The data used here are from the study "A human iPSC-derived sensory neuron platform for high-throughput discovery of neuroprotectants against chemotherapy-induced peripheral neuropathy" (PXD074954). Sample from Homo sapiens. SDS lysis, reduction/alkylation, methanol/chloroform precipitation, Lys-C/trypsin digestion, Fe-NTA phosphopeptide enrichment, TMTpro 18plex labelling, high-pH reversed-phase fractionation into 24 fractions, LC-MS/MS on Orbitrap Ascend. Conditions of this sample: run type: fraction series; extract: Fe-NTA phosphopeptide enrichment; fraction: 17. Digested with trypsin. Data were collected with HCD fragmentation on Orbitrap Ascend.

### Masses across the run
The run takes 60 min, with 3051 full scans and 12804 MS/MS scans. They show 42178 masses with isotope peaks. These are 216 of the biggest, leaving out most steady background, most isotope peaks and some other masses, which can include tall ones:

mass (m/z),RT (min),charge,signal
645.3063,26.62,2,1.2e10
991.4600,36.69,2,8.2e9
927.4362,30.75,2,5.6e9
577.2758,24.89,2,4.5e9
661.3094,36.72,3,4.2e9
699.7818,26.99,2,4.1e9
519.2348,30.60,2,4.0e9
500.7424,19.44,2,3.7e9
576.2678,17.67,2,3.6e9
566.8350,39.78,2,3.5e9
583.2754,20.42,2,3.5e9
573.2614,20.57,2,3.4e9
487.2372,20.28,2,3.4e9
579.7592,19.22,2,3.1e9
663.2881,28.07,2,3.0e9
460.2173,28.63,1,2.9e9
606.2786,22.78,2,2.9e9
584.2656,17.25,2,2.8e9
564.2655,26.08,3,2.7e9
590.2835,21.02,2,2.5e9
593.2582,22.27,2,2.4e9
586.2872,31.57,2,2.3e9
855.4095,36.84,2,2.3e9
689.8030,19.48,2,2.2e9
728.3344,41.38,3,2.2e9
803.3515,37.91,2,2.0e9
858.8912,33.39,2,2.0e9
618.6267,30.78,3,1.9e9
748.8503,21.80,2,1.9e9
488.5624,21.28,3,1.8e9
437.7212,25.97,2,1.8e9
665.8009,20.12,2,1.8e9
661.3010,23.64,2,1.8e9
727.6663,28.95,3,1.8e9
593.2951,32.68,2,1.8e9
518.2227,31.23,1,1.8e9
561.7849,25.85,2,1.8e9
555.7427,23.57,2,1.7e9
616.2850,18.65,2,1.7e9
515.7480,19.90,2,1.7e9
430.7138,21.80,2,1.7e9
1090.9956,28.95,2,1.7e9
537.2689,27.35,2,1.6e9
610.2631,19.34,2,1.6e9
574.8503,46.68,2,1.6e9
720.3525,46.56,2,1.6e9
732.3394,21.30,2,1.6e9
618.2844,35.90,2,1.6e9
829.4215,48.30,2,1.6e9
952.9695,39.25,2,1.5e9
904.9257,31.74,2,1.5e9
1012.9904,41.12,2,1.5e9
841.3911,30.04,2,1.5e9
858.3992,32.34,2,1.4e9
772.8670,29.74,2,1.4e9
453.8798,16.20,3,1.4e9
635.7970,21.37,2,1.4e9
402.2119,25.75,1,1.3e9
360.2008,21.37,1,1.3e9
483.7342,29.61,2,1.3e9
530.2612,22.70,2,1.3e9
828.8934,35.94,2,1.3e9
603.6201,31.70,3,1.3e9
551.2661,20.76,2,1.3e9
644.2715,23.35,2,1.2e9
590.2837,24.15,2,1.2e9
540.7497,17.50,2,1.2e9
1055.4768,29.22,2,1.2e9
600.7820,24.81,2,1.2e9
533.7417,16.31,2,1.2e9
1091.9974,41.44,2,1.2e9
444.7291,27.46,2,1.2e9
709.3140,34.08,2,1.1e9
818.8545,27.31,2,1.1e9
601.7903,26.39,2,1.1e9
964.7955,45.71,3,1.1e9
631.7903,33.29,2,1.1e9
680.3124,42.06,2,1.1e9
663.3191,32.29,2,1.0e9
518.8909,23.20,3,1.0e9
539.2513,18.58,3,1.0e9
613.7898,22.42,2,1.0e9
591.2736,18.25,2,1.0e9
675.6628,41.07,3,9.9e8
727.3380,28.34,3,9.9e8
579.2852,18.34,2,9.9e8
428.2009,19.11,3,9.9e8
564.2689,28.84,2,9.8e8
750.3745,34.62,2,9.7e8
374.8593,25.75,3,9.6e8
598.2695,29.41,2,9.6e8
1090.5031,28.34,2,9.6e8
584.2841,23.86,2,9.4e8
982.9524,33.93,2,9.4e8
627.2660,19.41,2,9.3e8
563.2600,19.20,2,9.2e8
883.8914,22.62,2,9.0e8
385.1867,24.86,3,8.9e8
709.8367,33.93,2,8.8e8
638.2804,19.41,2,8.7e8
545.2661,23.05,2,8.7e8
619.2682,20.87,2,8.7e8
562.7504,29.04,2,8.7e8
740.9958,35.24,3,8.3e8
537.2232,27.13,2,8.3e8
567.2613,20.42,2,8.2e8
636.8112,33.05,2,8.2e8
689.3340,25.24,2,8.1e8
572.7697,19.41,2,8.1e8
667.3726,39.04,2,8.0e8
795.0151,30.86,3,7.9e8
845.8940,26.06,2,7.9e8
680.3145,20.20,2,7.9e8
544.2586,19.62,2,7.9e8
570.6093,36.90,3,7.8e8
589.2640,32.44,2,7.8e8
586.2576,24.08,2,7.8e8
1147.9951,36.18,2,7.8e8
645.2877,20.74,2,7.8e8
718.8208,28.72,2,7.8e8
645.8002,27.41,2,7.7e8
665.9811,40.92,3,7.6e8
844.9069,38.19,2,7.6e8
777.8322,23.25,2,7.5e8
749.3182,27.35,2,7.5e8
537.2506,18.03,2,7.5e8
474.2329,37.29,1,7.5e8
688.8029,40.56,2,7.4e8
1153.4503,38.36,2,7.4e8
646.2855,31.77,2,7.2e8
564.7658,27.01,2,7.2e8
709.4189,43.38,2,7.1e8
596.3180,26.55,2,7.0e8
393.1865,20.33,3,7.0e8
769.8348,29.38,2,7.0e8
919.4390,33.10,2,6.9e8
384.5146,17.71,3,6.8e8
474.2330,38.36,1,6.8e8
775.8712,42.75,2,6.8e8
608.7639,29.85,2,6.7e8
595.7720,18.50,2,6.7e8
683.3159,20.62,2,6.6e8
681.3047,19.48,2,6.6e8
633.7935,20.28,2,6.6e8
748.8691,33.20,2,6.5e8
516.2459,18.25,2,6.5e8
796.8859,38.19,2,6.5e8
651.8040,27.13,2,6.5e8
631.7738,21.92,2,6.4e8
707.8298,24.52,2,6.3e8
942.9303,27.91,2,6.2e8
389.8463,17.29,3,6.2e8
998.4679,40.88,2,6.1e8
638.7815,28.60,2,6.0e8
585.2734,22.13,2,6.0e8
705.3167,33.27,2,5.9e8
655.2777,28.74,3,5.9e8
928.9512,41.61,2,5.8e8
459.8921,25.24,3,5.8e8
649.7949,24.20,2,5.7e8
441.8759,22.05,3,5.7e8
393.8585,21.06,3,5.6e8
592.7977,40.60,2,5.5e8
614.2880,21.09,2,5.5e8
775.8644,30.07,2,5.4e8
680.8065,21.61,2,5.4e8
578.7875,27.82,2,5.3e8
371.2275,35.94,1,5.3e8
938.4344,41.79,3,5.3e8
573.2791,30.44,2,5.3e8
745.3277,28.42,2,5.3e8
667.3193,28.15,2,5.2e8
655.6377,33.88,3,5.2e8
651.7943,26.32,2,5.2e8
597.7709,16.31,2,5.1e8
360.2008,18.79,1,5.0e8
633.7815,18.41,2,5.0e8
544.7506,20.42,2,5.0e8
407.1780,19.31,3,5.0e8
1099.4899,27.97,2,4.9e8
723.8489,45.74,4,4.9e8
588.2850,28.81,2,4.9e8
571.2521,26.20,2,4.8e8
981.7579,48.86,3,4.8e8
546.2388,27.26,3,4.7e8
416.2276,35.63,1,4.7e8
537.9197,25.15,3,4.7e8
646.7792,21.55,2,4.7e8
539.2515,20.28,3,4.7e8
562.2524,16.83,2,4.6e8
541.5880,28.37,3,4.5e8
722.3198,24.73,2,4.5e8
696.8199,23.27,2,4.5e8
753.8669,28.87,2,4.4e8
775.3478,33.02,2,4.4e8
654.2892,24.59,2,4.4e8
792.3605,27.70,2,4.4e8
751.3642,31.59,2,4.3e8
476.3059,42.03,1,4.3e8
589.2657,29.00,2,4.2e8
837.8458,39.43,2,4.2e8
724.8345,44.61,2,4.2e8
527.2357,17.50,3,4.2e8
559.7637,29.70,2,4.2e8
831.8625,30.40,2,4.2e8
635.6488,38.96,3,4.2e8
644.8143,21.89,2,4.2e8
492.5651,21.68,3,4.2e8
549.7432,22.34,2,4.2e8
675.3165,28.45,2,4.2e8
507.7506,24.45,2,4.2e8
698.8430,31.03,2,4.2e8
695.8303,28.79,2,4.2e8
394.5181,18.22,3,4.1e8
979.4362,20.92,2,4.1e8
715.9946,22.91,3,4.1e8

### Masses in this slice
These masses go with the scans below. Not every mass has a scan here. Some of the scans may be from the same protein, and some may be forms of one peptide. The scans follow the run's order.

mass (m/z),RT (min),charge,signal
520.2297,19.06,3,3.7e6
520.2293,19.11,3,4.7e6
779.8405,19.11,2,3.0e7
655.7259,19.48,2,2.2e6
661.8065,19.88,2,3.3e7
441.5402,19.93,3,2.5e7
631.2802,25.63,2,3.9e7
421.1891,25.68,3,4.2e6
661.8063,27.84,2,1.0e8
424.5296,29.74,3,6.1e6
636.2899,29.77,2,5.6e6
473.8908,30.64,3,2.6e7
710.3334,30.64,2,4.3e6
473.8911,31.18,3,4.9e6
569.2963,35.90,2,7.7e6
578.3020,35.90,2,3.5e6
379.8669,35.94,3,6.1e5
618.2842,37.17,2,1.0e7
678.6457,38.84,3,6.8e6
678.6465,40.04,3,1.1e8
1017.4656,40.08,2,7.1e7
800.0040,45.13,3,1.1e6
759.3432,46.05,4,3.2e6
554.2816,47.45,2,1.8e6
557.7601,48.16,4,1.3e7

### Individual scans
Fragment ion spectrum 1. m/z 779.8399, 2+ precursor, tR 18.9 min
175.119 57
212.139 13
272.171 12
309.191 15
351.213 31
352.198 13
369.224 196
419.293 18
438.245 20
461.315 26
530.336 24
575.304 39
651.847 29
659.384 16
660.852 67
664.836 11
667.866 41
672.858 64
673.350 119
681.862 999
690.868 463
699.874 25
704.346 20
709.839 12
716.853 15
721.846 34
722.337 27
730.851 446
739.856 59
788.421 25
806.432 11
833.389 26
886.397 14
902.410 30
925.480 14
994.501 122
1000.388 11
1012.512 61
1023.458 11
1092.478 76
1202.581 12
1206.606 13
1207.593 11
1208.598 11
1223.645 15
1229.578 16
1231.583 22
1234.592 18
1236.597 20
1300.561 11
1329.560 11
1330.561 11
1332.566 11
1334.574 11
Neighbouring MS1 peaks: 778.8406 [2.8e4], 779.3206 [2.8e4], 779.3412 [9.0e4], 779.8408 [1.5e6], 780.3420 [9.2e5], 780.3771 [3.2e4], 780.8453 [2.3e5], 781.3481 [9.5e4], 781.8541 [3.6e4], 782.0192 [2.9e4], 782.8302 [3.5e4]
Ranked matches:
* [TMTpro]-RS[Phospho]EEHS[Phospho]PPR, 99%
Peaks accounted for:
175.119 y(1)
272.171 y(2)
351.213 y(3)-18
352.198 y(3)-17
369.224 y(3)
438.245 y(4)-98
461.315 b(1)
530.336 b(2)-98
575.304 y(5)-98
659.384 b(3)-98
704.346 y(6)-98
730.851 precursor-98^2
788.421 b(4)-98
833.389 y(7)-98
886.397 b(4)
925.480 b(5)-98
1000.388 y(8)-98
1023.458 b(5)
1092.478 b(6)-98

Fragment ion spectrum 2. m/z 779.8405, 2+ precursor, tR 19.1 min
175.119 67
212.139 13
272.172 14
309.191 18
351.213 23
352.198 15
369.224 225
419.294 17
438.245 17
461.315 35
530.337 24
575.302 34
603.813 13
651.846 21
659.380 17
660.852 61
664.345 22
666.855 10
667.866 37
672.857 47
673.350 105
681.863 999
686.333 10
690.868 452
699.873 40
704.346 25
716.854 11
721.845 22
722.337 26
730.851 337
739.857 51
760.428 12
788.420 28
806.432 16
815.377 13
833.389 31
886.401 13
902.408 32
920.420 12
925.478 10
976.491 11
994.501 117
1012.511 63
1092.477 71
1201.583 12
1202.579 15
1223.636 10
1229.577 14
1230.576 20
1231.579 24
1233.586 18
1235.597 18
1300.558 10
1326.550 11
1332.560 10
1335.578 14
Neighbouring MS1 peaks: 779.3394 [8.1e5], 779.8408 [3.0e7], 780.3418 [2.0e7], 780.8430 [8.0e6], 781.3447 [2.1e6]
The same precursor as scan 1 and at about the same time. The peaks in common include that scan's b(1), b(4), y(1), y(2) and y(3).
Ranked matches:
* [TMTpro]-RS[Phospho]EEHS[Phospho]PPR, 99%
Peaks accounted for:
175.119 y(1)
272.172 y(2)
351.213 y(3)-18
352.198 y(3)-17
369.224 y(3)
438.245 y(4)-98
461.315 b(1)
530.337 b(2)-98
575.302 y(5)-98
659.380 b(3)-98
704.346 y(6)-98
730.851 precursor-98^2
788.420 b(4)-98
833.389 y(7)-98
886.401 b(4)
925.478 b(5)-98
1092.477 b(6)-98

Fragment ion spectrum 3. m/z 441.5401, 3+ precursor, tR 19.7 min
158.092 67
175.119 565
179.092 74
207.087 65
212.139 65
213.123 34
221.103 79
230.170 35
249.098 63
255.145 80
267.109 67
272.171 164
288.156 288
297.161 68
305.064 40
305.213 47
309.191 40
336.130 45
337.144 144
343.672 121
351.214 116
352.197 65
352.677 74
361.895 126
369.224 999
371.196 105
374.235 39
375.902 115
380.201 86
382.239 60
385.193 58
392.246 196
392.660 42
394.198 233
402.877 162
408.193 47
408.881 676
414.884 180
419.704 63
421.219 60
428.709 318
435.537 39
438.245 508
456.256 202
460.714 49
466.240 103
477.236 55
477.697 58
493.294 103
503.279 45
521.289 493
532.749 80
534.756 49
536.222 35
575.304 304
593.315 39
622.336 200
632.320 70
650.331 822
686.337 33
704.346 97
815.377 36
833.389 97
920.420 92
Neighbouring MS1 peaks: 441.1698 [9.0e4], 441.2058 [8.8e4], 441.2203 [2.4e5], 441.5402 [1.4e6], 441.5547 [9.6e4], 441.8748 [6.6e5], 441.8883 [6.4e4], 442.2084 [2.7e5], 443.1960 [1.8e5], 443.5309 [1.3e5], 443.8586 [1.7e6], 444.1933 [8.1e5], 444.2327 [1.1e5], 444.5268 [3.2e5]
Against scan 1, the neutral mass is about 236.07 Da lighter. Shared peaks include that scan's y(1), y(2) and y(3). Moved by the same mass: that scan's b(4) to 650.331 (b(3) here).
Ranked matches:
* [TMTpro]-SEEHS[Phospho]PPR, 99%
Peaks accounted for:
158.092 y(1)-17
175.119 y(1)
249.098 internal EH-18
255.145 y(2)-17
267.109 internal EH
272.171 y(2)
288.156 y(5)-98^2
305.064 internal HS[Phospho]
305.213 cleaved tag
337.144 y(5)^2
351.214 y(3)-18
352.197 y(3)-17
352.677 y(6)-98^2
369.224 y(3)
385.193 b(4)-18^2
392.246 b(1)
392.660 y(6)-18^2
394.198 b(4)^2
408.881 precursor-98^3
428.709 b(5)-98^2
435.537 precursor-18^3
438.245 y(4)-98
477.236 b(6)-98^2
477.697 b(5)^2
493.294 a(2)
503.279 b(2)-18
521.289 b(2)
536.222 y(4)
575.304 y(5)-98
622.336 a(3)
632.320 b(3)-18
650.331 b(3)
704.346 y(6)-98
833.389 y(7)-98

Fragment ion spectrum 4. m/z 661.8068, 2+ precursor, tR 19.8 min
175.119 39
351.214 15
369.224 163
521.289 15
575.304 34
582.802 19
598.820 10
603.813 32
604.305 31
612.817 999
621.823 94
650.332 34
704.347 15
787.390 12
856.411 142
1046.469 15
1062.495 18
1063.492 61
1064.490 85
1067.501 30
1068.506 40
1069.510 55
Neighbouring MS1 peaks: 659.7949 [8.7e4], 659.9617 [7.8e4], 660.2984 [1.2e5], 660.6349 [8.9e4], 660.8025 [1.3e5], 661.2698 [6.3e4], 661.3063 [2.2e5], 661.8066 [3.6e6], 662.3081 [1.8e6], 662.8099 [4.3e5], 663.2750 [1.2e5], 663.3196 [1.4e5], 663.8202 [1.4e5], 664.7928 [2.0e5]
Same neutral mass as scan 3, at another charge and at about the same time. The peaks in common include that scan's b(2), b(3), y(1) and y(3).
Ranked matches:
* [TMTpro]-SEEHS[Phospho]PPR, 99%
Peaks accounted for:
175.119 y(1)
351.214 y(3)-18
369.224 y(3)
521.289 b(2)
575.304 y(5)-98
612.817 precursor-98^2
650.332 b(3)
704.347 y(6)-98
787.390 b(4)
856.411 b(5)-98

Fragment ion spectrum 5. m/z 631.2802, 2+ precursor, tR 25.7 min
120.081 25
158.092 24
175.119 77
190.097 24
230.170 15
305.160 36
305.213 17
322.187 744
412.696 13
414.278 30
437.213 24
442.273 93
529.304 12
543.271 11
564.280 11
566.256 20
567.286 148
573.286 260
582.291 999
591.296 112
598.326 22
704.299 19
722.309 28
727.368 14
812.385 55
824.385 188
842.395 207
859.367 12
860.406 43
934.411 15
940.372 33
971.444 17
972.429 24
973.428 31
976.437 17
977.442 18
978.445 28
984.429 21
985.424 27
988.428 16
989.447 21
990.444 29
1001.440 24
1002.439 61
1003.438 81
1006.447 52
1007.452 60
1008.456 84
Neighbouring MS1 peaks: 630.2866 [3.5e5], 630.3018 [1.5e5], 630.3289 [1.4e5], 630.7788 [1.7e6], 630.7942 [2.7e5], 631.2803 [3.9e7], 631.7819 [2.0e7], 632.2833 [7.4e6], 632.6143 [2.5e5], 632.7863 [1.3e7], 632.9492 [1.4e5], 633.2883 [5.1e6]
Ranked matches:
* [TMTpro]-HSS[Phospho]EDFR, 95%
Peaks accounted for:
120.081 F immonium
158.092 y(1)-17
175.119 y(1)
305.160 y(2)-17
305.213 cleaved tag
322.187 y(2)
414.278 a(1)
437.213 y(3)
442.273 b(1)
529.304 b(2)
566.256 y(4)
582.291 precursor-98^2
598.326 b(3)-98
722.309 y(6)-98
727.368 b(4)-98
842.395 b(5)-98
940.372 b(5)

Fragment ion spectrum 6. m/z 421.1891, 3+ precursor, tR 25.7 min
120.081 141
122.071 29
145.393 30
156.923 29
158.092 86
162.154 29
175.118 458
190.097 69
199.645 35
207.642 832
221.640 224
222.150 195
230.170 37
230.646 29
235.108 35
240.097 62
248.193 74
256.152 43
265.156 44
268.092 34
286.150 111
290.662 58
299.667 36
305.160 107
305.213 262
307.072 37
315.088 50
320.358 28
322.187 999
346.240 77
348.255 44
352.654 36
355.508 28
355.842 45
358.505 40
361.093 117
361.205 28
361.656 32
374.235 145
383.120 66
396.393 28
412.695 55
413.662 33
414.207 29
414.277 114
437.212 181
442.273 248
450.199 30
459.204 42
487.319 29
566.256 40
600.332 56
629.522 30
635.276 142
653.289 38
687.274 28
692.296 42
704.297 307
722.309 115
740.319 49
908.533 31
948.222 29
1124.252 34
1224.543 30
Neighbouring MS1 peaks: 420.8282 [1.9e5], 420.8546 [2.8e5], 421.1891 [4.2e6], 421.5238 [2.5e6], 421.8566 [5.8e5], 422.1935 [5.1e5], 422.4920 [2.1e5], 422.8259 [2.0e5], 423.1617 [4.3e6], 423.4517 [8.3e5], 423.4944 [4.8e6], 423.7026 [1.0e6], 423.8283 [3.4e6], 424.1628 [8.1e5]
Same neutral mass as scan 5, in a different charge state and at about the same time. The peaks in common include that scan's b(1), y(1), y(2), y(3) and y(4).
Ranked matches:
* [TMTpro]-HSS[Phospho]EDFR, 50%
* [TMTpro]-HS[Phospho]SEDFR, 45%
Same sequence; the site is what is uncertain.
Peaks accounted for (top candidate):
120.081 F immonium
158.092 y(1)-17
175.118 y(1)
221.640 b(1)^2
256.152 b(2)-18^2
265.156 b(2)^2
299.667 b(3)-98^2
305.160 y(2)-17
305.213 cleaved tag
322.187 y(2)
361.656 y(6)-98^2
414.277 a(1)
437.212 y(3)
442.273 b(1)
566.256 y(4)
635.276 y(5)-98
722.309 y(6)-98

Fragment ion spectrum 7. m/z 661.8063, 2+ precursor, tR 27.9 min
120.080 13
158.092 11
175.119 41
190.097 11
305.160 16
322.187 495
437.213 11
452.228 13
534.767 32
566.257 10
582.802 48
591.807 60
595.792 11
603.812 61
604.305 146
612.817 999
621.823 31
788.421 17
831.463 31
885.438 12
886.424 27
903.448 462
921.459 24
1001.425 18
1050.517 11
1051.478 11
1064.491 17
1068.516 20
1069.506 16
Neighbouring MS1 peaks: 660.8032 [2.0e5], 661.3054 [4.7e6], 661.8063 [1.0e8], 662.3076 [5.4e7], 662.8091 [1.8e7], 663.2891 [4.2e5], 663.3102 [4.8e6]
Ranked matches:
* [TMTpro]-S[Phospho]REEDFR, 99%
Peaks accounted for:
120.080 F immonium
158.092 y(1)-17
175.119 y(1)
305.160 y(2)-17
322.187 y(2)
437.213 y(3)
452.228 b(5)-98^2
566.257 y(4)
612.817 precursor-98^2
788.421 b(4)-98
903.448 b(5)-98
1001.425 b(5)
1050.517 b(6)-98

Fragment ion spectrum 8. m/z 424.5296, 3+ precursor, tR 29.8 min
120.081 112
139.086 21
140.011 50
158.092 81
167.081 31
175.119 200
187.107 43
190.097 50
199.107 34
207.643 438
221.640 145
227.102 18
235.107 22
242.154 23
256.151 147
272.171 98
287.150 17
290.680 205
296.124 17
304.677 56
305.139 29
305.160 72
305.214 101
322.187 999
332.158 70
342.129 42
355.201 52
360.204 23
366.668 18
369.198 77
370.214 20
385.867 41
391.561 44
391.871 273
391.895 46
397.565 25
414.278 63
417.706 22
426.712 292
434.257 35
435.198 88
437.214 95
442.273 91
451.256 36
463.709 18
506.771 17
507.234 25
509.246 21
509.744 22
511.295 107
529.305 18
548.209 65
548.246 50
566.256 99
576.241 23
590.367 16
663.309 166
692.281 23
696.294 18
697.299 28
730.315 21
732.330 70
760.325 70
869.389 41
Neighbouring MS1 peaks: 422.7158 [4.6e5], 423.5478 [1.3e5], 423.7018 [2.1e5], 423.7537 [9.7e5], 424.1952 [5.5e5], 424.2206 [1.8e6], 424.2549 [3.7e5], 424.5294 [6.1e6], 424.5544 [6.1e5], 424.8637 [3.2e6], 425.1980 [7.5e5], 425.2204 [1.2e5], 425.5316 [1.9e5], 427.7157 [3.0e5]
Ranked matches:
* [TMTpro]-HS[Phospho]PEDFR, 99%
Peaks accounted for:
120.081 F immonium
158.092 y(1)-17
175.119 y(1)
199.107 internal PE-28
221.640 b(1)^2
227.102 internal PE
256.151 b(2)-98^2
304.677 b(3)-98^2
305.139 b(2)^2
305.160 y(2)-17
305.214 cleaved tag
322.187 y(2)
332.158 y(5)^2
342.129 internal PED
366.668 y(6)-98^2
369.198 b(4)-98^2
391.871 precursor-98^3
414.278 a(1)
426.712 b(5)-98^2
437.214 y(3)
442.273 b(1)
511.295 b(2)-98
548.246 y(4)-18
566.256 y(4)
663.309 y(5)
732.330 y(6)-98

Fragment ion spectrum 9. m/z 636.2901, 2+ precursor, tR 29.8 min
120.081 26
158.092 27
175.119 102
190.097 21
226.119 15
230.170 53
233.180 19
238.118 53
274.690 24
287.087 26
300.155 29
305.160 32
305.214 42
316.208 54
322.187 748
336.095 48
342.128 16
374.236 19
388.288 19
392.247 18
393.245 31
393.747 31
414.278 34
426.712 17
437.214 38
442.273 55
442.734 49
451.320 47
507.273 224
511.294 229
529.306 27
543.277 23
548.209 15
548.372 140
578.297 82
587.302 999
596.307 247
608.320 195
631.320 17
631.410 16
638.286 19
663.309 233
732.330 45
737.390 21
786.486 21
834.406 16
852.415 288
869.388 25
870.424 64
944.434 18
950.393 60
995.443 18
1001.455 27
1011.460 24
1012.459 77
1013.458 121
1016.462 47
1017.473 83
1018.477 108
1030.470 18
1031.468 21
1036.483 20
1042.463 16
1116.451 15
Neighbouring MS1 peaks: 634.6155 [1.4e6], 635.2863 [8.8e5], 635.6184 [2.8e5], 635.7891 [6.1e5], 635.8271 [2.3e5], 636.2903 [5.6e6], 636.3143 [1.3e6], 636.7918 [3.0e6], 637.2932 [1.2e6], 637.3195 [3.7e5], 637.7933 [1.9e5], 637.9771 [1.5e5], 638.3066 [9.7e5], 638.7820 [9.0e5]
The same neutral mass as scan 8, in a different charge state and at about the same time. The peaks in common include that scan's b(1), y(1), y(2), y(3) and y(5).
Ranked matches:
* [TMTpro]-HS[Phospho]PEDFR, 99%
Peaks accounted for:
120.081 F immonium
158.092 y(1)-17
175.119 y(1)
305.160 y(2)-17
305.214 cleaved tag
322.187 y(2)
342.128 internal PED
414.278 a(1)
426.712 b(5)-98^2
437.214 y(3)
442.273 b(1)
511.294 b(2)-98
587.302 precursor-98^2
663.309 y(5)
732.330 y(6)-98
737.390 b(4)-98
852.415 b(5)-98
950.393 b(5)

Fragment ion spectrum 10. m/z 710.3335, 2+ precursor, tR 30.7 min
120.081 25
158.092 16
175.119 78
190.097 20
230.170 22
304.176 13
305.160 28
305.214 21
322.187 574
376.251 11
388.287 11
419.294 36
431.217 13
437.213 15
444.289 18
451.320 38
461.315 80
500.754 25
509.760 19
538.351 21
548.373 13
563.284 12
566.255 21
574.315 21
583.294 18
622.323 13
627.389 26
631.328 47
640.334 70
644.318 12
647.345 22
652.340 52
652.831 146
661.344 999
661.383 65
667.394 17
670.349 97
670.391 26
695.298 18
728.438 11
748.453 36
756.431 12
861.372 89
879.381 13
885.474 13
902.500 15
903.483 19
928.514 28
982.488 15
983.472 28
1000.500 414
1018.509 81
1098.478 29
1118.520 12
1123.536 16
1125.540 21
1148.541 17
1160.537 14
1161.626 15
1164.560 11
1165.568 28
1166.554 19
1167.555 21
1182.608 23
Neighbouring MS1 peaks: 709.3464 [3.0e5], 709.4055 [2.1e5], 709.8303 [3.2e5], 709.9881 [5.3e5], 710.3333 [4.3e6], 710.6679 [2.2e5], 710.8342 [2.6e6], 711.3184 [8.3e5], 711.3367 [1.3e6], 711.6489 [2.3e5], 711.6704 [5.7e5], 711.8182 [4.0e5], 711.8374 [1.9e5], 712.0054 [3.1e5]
Ranked matches:
* [TMTpro]-RPS[Phospho]EEDFR, 99%
Peaks accounted for:
120.081 F immonium
158.092 y(1)-17
175.119 y(1)
304.176 y(2)-18
305.160 y(2)-17
305.214 cleaved tag
322.187 y(2)
437.213 y(3)
461.315 b(1)
500.754 b(6)-98^2
566.255 y(4)
627.389 b(3)-98
661.344 precursor-98^2
695.298 y(5)
756.431 b(4)-98
861.372 y(7)-98
885.474 b(5)-98
1000.500 b(6)-98
1098.478 b(6)

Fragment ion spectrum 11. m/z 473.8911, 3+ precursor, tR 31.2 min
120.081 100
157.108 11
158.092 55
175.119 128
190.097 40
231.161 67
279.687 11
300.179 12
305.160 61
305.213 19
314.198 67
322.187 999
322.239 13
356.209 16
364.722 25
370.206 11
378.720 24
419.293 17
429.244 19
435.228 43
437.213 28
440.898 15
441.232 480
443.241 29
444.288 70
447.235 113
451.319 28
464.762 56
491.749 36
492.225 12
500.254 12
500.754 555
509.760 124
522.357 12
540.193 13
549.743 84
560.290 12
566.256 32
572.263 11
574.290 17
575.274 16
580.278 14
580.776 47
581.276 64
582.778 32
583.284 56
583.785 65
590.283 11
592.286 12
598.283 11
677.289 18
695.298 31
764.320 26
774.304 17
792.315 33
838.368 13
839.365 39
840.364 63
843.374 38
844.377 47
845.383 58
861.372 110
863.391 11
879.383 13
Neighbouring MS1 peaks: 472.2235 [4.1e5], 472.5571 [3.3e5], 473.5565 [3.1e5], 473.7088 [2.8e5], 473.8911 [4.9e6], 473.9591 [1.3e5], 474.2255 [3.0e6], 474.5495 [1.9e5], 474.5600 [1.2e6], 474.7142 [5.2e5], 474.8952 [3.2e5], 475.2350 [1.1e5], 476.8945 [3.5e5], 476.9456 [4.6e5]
Same neutral mass as scan 10, at another charge. Shared peaks include that scan's y(1), y(2), y(3), y(4) and y(5).
Ranked matches:
* [TMTpro]-RPS[Phospho]EEDFR, 99%
Peaks accounted for:
120.081 F immonium
157.108 y(1)-18
158.092 y(1)-17
175.119 y(1)
231.161 b(1)^2
279.687 b(2)^2
305.160 y(2)-17
305.213 cleaved tag
314.198 b(3)-98^2
322.187 y(2)
378.720 b(4)-98^2
437.213 y(3)
441.232 precursor-98^3
443.241 b(5)-98^2
492.225 b(5)^2
500.754 b(6)-98^2
549.743 b(6)^2
566.256 y(4)
574.290 b(7)-98^2
677.289 y(5)-18
695.298 y(5)
764.320 y(6)-98
861.372 y(7)-98

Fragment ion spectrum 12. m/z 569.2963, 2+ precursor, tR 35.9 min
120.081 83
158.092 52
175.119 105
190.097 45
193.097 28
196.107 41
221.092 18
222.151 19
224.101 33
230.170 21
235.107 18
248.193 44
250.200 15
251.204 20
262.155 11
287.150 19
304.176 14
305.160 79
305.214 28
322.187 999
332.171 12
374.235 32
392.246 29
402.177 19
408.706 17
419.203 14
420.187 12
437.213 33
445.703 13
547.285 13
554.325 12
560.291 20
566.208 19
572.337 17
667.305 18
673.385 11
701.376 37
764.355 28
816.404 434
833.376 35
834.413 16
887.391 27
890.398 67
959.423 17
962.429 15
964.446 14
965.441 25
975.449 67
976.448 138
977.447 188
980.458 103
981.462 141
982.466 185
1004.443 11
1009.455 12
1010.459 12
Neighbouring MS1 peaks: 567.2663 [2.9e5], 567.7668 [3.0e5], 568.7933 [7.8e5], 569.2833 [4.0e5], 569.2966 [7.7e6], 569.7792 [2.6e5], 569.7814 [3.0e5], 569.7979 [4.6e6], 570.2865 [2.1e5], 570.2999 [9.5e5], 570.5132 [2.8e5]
Ranked matches:
* [TMTpro]-SPPDDFR, 95%
Peaks accounted for:
120.081 F immonium
158.092 y(1)-17
175.119 y(1)
304.176 y(2)-18
305.160 y(2)-17
305.214 cleaved tag
322.187 y(2)
392.246 b(1)
419.203 y(3)-18
420.187 y(3)-17
437.213 y(3)
560.291 precursor-18^2
673.385 a(4)
701.376 b(4)
816.404 b(5)

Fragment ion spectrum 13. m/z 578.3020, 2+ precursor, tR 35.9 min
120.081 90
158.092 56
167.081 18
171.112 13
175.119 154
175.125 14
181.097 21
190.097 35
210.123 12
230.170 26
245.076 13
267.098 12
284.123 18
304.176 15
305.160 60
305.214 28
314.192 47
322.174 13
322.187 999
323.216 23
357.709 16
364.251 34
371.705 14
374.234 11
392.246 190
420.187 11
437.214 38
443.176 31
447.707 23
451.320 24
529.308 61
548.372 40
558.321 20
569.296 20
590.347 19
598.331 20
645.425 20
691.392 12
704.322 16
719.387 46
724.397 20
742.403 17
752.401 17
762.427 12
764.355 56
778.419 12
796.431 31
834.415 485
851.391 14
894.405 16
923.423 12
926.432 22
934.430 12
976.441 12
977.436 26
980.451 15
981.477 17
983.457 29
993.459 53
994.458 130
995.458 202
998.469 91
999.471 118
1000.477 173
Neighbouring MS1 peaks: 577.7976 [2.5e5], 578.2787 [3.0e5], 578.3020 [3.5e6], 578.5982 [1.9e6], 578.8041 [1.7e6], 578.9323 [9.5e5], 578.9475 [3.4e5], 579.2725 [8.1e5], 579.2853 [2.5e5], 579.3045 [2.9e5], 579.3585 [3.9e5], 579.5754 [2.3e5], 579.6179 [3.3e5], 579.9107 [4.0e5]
Ranked matches:
* [TMTpro]-SPTEDFR, 98%
Peaks accounted for:
120.081 F immonium
158.092 y(1)-17
175.119 y(1)
245.076 internal ED
304.176 y(2)-18
305.160 y(2)-17
305.214 cleaved tag
322.187 y(2)
364.251 a(1)
392.246 b(1)
420.187 y(3)-17
437.214 y(3)
443.176 internal PTED
569.296 precursor-18^2
590.347 b(3)
691.392 a(4)
719.387 b(4)
764.355 y(6)
834.415 b(5)
981.477 b(6)

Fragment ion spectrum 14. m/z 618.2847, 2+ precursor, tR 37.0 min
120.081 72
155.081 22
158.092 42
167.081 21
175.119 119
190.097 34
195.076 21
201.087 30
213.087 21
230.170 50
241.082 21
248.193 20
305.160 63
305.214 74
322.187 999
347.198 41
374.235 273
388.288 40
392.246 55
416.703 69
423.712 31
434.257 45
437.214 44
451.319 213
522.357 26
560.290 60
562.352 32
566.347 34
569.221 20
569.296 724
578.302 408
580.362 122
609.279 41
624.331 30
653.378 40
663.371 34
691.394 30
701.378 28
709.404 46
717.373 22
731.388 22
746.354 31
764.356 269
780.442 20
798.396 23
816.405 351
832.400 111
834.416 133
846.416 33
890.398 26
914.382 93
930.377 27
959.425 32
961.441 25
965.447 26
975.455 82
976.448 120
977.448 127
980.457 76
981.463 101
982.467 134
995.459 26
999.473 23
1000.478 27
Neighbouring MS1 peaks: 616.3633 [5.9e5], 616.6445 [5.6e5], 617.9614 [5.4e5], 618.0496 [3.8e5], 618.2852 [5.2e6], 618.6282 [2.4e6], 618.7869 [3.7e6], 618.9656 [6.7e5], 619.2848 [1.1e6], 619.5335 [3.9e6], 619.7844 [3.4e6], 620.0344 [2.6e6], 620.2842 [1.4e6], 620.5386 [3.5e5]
Compared with scan 13, this peptide measures about 79.97 Da heavier. The peaks in common include scan 13's y(1), y(2), y(3) and y(6). Moved by the same mass: scan 13's b(5) to 914.382.
Ranked matches:
* [TMTpro]-S[Phospho]PTEDFR, 98%
Peaks accounted for:
120.081 F immonium
158.092 y(1)-17
175.119 y(1)
305.160 y(2)-17
305.214 cleaved tag
322.187 y(2)
437.214 y(3)
569.296 precursor-98^2
609.279 precursor-18^2
701.378 b(4)-98
764.356 y(6)
816.405 b(5)-98
914.382 b(5)

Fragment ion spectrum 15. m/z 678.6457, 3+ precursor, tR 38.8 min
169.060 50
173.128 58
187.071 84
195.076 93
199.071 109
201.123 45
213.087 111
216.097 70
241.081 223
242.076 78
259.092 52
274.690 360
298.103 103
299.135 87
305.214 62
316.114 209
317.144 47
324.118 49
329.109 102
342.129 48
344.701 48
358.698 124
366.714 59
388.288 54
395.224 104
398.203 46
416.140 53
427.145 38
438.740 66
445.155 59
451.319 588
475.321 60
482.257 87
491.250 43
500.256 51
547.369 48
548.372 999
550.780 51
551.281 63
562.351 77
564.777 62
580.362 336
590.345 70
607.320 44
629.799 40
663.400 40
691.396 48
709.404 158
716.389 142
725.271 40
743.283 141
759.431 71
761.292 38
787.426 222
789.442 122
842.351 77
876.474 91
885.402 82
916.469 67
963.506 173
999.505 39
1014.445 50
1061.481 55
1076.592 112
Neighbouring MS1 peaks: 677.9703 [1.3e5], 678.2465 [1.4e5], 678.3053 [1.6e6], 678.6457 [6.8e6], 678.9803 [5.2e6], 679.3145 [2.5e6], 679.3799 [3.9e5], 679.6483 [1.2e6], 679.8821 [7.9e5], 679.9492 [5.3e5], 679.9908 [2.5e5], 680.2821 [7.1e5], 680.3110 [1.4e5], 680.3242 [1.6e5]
Ranked matches:
* [Acetyl]-SEGESQTVLSSGS[Phospho]DPK[TMTpro], 98%
Peaks accounted for:
169.060 internal EG-18
173.128 internal TV-28
187.071 internal EG
201.123 internal TV
213.087 internal DP
216.097 internal SQ
241.081 b(2)-18
259.092 b(2)
274.690 y(2)^2
298.103 b(3)-18
299.135 internal SQT-18
305.214 cleaved tag
316.114 b(3)
317.144 internal SQT
366.714 y(4)-98^2
395.224 y(5)-98^2
427.145 b(4)-18
438.740 y(6)-98^2
445.155 b(4)
451.319 y(1)
482.257 y(7)-98^2
548.372 y(2)
663.400 y(3)
743.283 b(7)-18
761.292 b(7)
789.442 y(5)-98
842.351 b(8)-18
876.474 y(6)-98
963.506 y(7)-98
1061.481 y(7)
1076.592 y(8)-98

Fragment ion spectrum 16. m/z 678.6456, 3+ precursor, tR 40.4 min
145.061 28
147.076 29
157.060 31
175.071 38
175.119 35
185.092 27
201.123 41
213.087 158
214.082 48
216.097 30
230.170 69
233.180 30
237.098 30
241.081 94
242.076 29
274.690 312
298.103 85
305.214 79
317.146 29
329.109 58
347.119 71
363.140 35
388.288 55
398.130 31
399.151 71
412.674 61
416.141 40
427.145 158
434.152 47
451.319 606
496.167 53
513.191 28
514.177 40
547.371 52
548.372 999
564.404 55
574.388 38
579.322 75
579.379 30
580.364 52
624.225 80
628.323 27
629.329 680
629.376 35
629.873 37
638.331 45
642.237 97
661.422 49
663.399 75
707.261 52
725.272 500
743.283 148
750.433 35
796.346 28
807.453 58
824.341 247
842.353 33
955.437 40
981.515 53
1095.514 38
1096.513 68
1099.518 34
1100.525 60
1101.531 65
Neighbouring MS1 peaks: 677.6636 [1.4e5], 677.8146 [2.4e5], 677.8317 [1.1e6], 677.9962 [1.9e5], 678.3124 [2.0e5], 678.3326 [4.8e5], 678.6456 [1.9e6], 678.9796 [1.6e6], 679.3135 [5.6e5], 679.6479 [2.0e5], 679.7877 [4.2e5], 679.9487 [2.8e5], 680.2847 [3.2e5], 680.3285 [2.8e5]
The same precursor as scan 15, but 2 min later. A modification may sit on another residue here, which would move the fragments between the two sites. Shared peaks include that scan's y(1), y(2), y(2)^2 and y(3).
Ranked matches:
* [Acetyl]-S[Phospho]EGESQTVLSSGSDPK[TMTpro], 98%
Peaks accounted for:
145.061 internal SG
147.076 internal SS-28
157.060 internal SS-18
175.071 internal SS
185.092 internal DP-28
201.123 internal TV
213.087 internal DP
216.097 internal SQ
241.081 b(2)-98
274.690 y(2)^2
298.103 b(3)-98
305.214 cleaved tag
317.146 internal SQT
347.119 internal SGSD
427.145 b(4)-98
451.319 y(1)
514.177 b(5)-98
548.372 y(2)
642.237 b(6)-98
663.399 y(3)
743.283 b(7)-98
750.433 y(4)
807.453 y(5)
842.353 b(8)-98
955.437 b(9)-98
981.515 y(7)

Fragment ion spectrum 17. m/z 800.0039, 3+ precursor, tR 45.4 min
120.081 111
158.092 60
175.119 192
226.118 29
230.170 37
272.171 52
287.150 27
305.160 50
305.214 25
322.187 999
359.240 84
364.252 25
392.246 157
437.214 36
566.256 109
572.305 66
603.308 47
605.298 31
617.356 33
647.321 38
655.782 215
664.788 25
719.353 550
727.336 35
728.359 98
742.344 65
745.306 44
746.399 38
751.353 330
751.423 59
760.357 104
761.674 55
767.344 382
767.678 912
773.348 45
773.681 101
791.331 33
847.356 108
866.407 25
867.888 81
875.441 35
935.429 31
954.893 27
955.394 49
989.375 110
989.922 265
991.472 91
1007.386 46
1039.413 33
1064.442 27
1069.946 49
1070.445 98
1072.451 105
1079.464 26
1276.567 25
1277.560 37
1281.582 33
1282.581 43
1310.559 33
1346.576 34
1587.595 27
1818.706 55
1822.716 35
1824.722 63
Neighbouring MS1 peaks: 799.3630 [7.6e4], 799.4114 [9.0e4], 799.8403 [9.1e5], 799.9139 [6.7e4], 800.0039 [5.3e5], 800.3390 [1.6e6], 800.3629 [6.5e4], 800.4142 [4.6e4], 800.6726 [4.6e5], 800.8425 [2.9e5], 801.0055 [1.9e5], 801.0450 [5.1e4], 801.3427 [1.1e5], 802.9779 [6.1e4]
Ranked matches:
* [TMTpro]-SPQEEDFRC[Carbamidomethyl]PS[Phospho]DEDFR, 99%
Peaks accounted for:
120.081 F immonium
158.092 y(1)-17
175.119 y(1)
226.118 internal PQ
305.160 y(2)-17
305.214 cleaved tag
322.187 y(2)
364.252 a(1)
392.246 b(1)
437.214 y(3)
566.256 y(4)
617.356 b(3)
647.321 b(8)^2
655.782 y(10)-98^2
727.336 b(9)^2
746.399 b(4)
767.344 precursor-98^3
767.678 precursor-98^3 M+1
847.356 y(7)-98
867.888 b(12)-98^2
875.441 b(5)
954.893 y(15)-98^2
955.394 y(15)-98^2 M+1
989.922 b(14)-98^2
1007.386 y(8)-98
1310.559 y(10)-98

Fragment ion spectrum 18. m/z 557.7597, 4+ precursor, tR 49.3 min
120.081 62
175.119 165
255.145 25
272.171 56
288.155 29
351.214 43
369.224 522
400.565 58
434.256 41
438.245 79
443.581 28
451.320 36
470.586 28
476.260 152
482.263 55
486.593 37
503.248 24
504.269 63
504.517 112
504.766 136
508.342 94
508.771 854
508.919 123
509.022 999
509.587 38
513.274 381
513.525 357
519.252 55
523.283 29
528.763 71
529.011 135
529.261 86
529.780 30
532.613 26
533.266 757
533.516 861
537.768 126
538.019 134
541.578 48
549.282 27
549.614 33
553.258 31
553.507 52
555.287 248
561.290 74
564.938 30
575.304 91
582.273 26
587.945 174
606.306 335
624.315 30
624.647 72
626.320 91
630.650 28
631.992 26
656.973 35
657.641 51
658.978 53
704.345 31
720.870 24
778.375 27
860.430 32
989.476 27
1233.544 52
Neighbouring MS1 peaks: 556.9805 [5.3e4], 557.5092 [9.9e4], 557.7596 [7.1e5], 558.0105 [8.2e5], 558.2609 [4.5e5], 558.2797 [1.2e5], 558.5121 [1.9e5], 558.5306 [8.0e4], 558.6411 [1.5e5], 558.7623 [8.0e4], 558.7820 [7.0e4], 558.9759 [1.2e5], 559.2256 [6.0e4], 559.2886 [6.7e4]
Compared with scan 2, this peptide measures about 669.34 Da heavier. The peaks in common include scan 2's y(1), y(2) and y(3).
Ranked matches:
* [TMTpro]-EGDVLRRS[Phospho]EEHS[Phospho]PPR, 99%
Peaks accounted for:
175.119 y(1)
255.145 y(2)-17
272.171 y(2)
288.155 y(5)-98^2
351.214 y(3)-18
369.224 y(3)
434.256 b(1)
438.245 y(4)-98
519.252 b(10)^3
533.266 precursor-98^4
533.516 precursor-98^4 M+1
541.578 y(12)^3
553.258 precursor-18^4
553.507 precursor-17^4
564.938 b(11)^3
575.304 y(5)-98
606.306 b(3)
704.345 y(6)-98
778.375 b(10)^2

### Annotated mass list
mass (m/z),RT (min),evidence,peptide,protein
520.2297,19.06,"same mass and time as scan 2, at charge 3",[TMTpro]-RS[Phospho]EEHS[Phospho]PPR,RBM12B
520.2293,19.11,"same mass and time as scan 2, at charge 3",[TMTpro]-RS[Phospho]EEHS[Phospho]PPR,RBM12B
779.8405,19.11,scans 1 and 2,[TMTpro]-RS[Phospho]EEHS[Phospho]PPR,RBM12B
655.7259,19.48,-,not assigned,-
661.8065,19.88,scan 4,[TMTpro]-SEEHS[Phospho]PPR,RBM12B
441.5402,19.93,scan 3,[TMTpro]-SEEHS[Phospho]PPR,RBM12B
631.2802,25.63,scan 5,[TMTpro]-HSS[Phospho]EDFR,RBM12B
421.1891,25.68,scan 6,[TMTpro]-HSS[Phospho]EDFR (site uncertain),RBM12B
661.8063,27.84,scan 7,[TMTpro]-S[Phospho]REEDFR,RBM12B
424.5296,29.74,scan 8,[TMTpro]-HS[Phospho]PEDFR,RBM12B
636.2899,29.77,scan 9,[TMTpro]-HS[Phospho]PEDFR,RBM12B
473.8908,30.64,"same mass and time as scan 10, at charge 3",[TMTpro]-RPS[Phospho]EEDFR,RBM12B
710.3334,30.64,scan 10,[TMTpro]-RPS[Phospho]EEDFR,RBM12B
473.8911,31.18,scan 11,[TMTpro]-RPS[Phospho]EEDFR,RBM12B
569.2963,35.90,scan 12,[TMTpro]-SPPDDFR,RBM12B
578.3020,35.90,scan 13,[TMTpro]-SPTEDFR,RBM12B
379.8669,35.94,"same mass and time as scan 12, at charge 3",[TMTpro]-SPPDDFR,RBM12B
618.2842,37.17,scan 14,[TMTpro]-S[Phospho]PTEDFR,RBM12B
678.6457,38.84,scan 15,[Acetyl]-SEGESQTVLSSGS[Phospho]DPK[TMTpro],NRBP1
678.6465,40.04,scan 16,[Acetyl]-S[Phospho]EGESQTVLSSGSDPK[TMTpro],NRBP1
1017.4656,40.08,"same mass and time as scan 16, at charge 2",[Acetyl]-S[Phospho]EGESQTVLSSGSDPK[TMTpro],NRBP1
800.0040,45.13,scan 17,[TMTpro]-SPQEEDFRC[Carbamidomethyl]PS[Phospho]DEDFR,RBM12B
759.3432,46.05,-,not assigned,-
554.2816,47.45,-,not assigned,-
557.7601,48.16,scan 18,[TMTpro]-EGDVLRRS[Phospho]EEHS[Phospho]PPR,RBM12B

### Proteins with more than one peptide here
- Scans 1, 2, 3, 4, 5, 6, 7, 8, 9, 10, 11, 12, 13, 14, 17 and 18: 10 peptides of RNA-binding protein 12B (RBM12B, Q8IXT5). These scans cover residues 243-257, 560-566, 574-580, 589-596, 638-644, 798-804, 829-844 and 874-880 of its 1001 residues.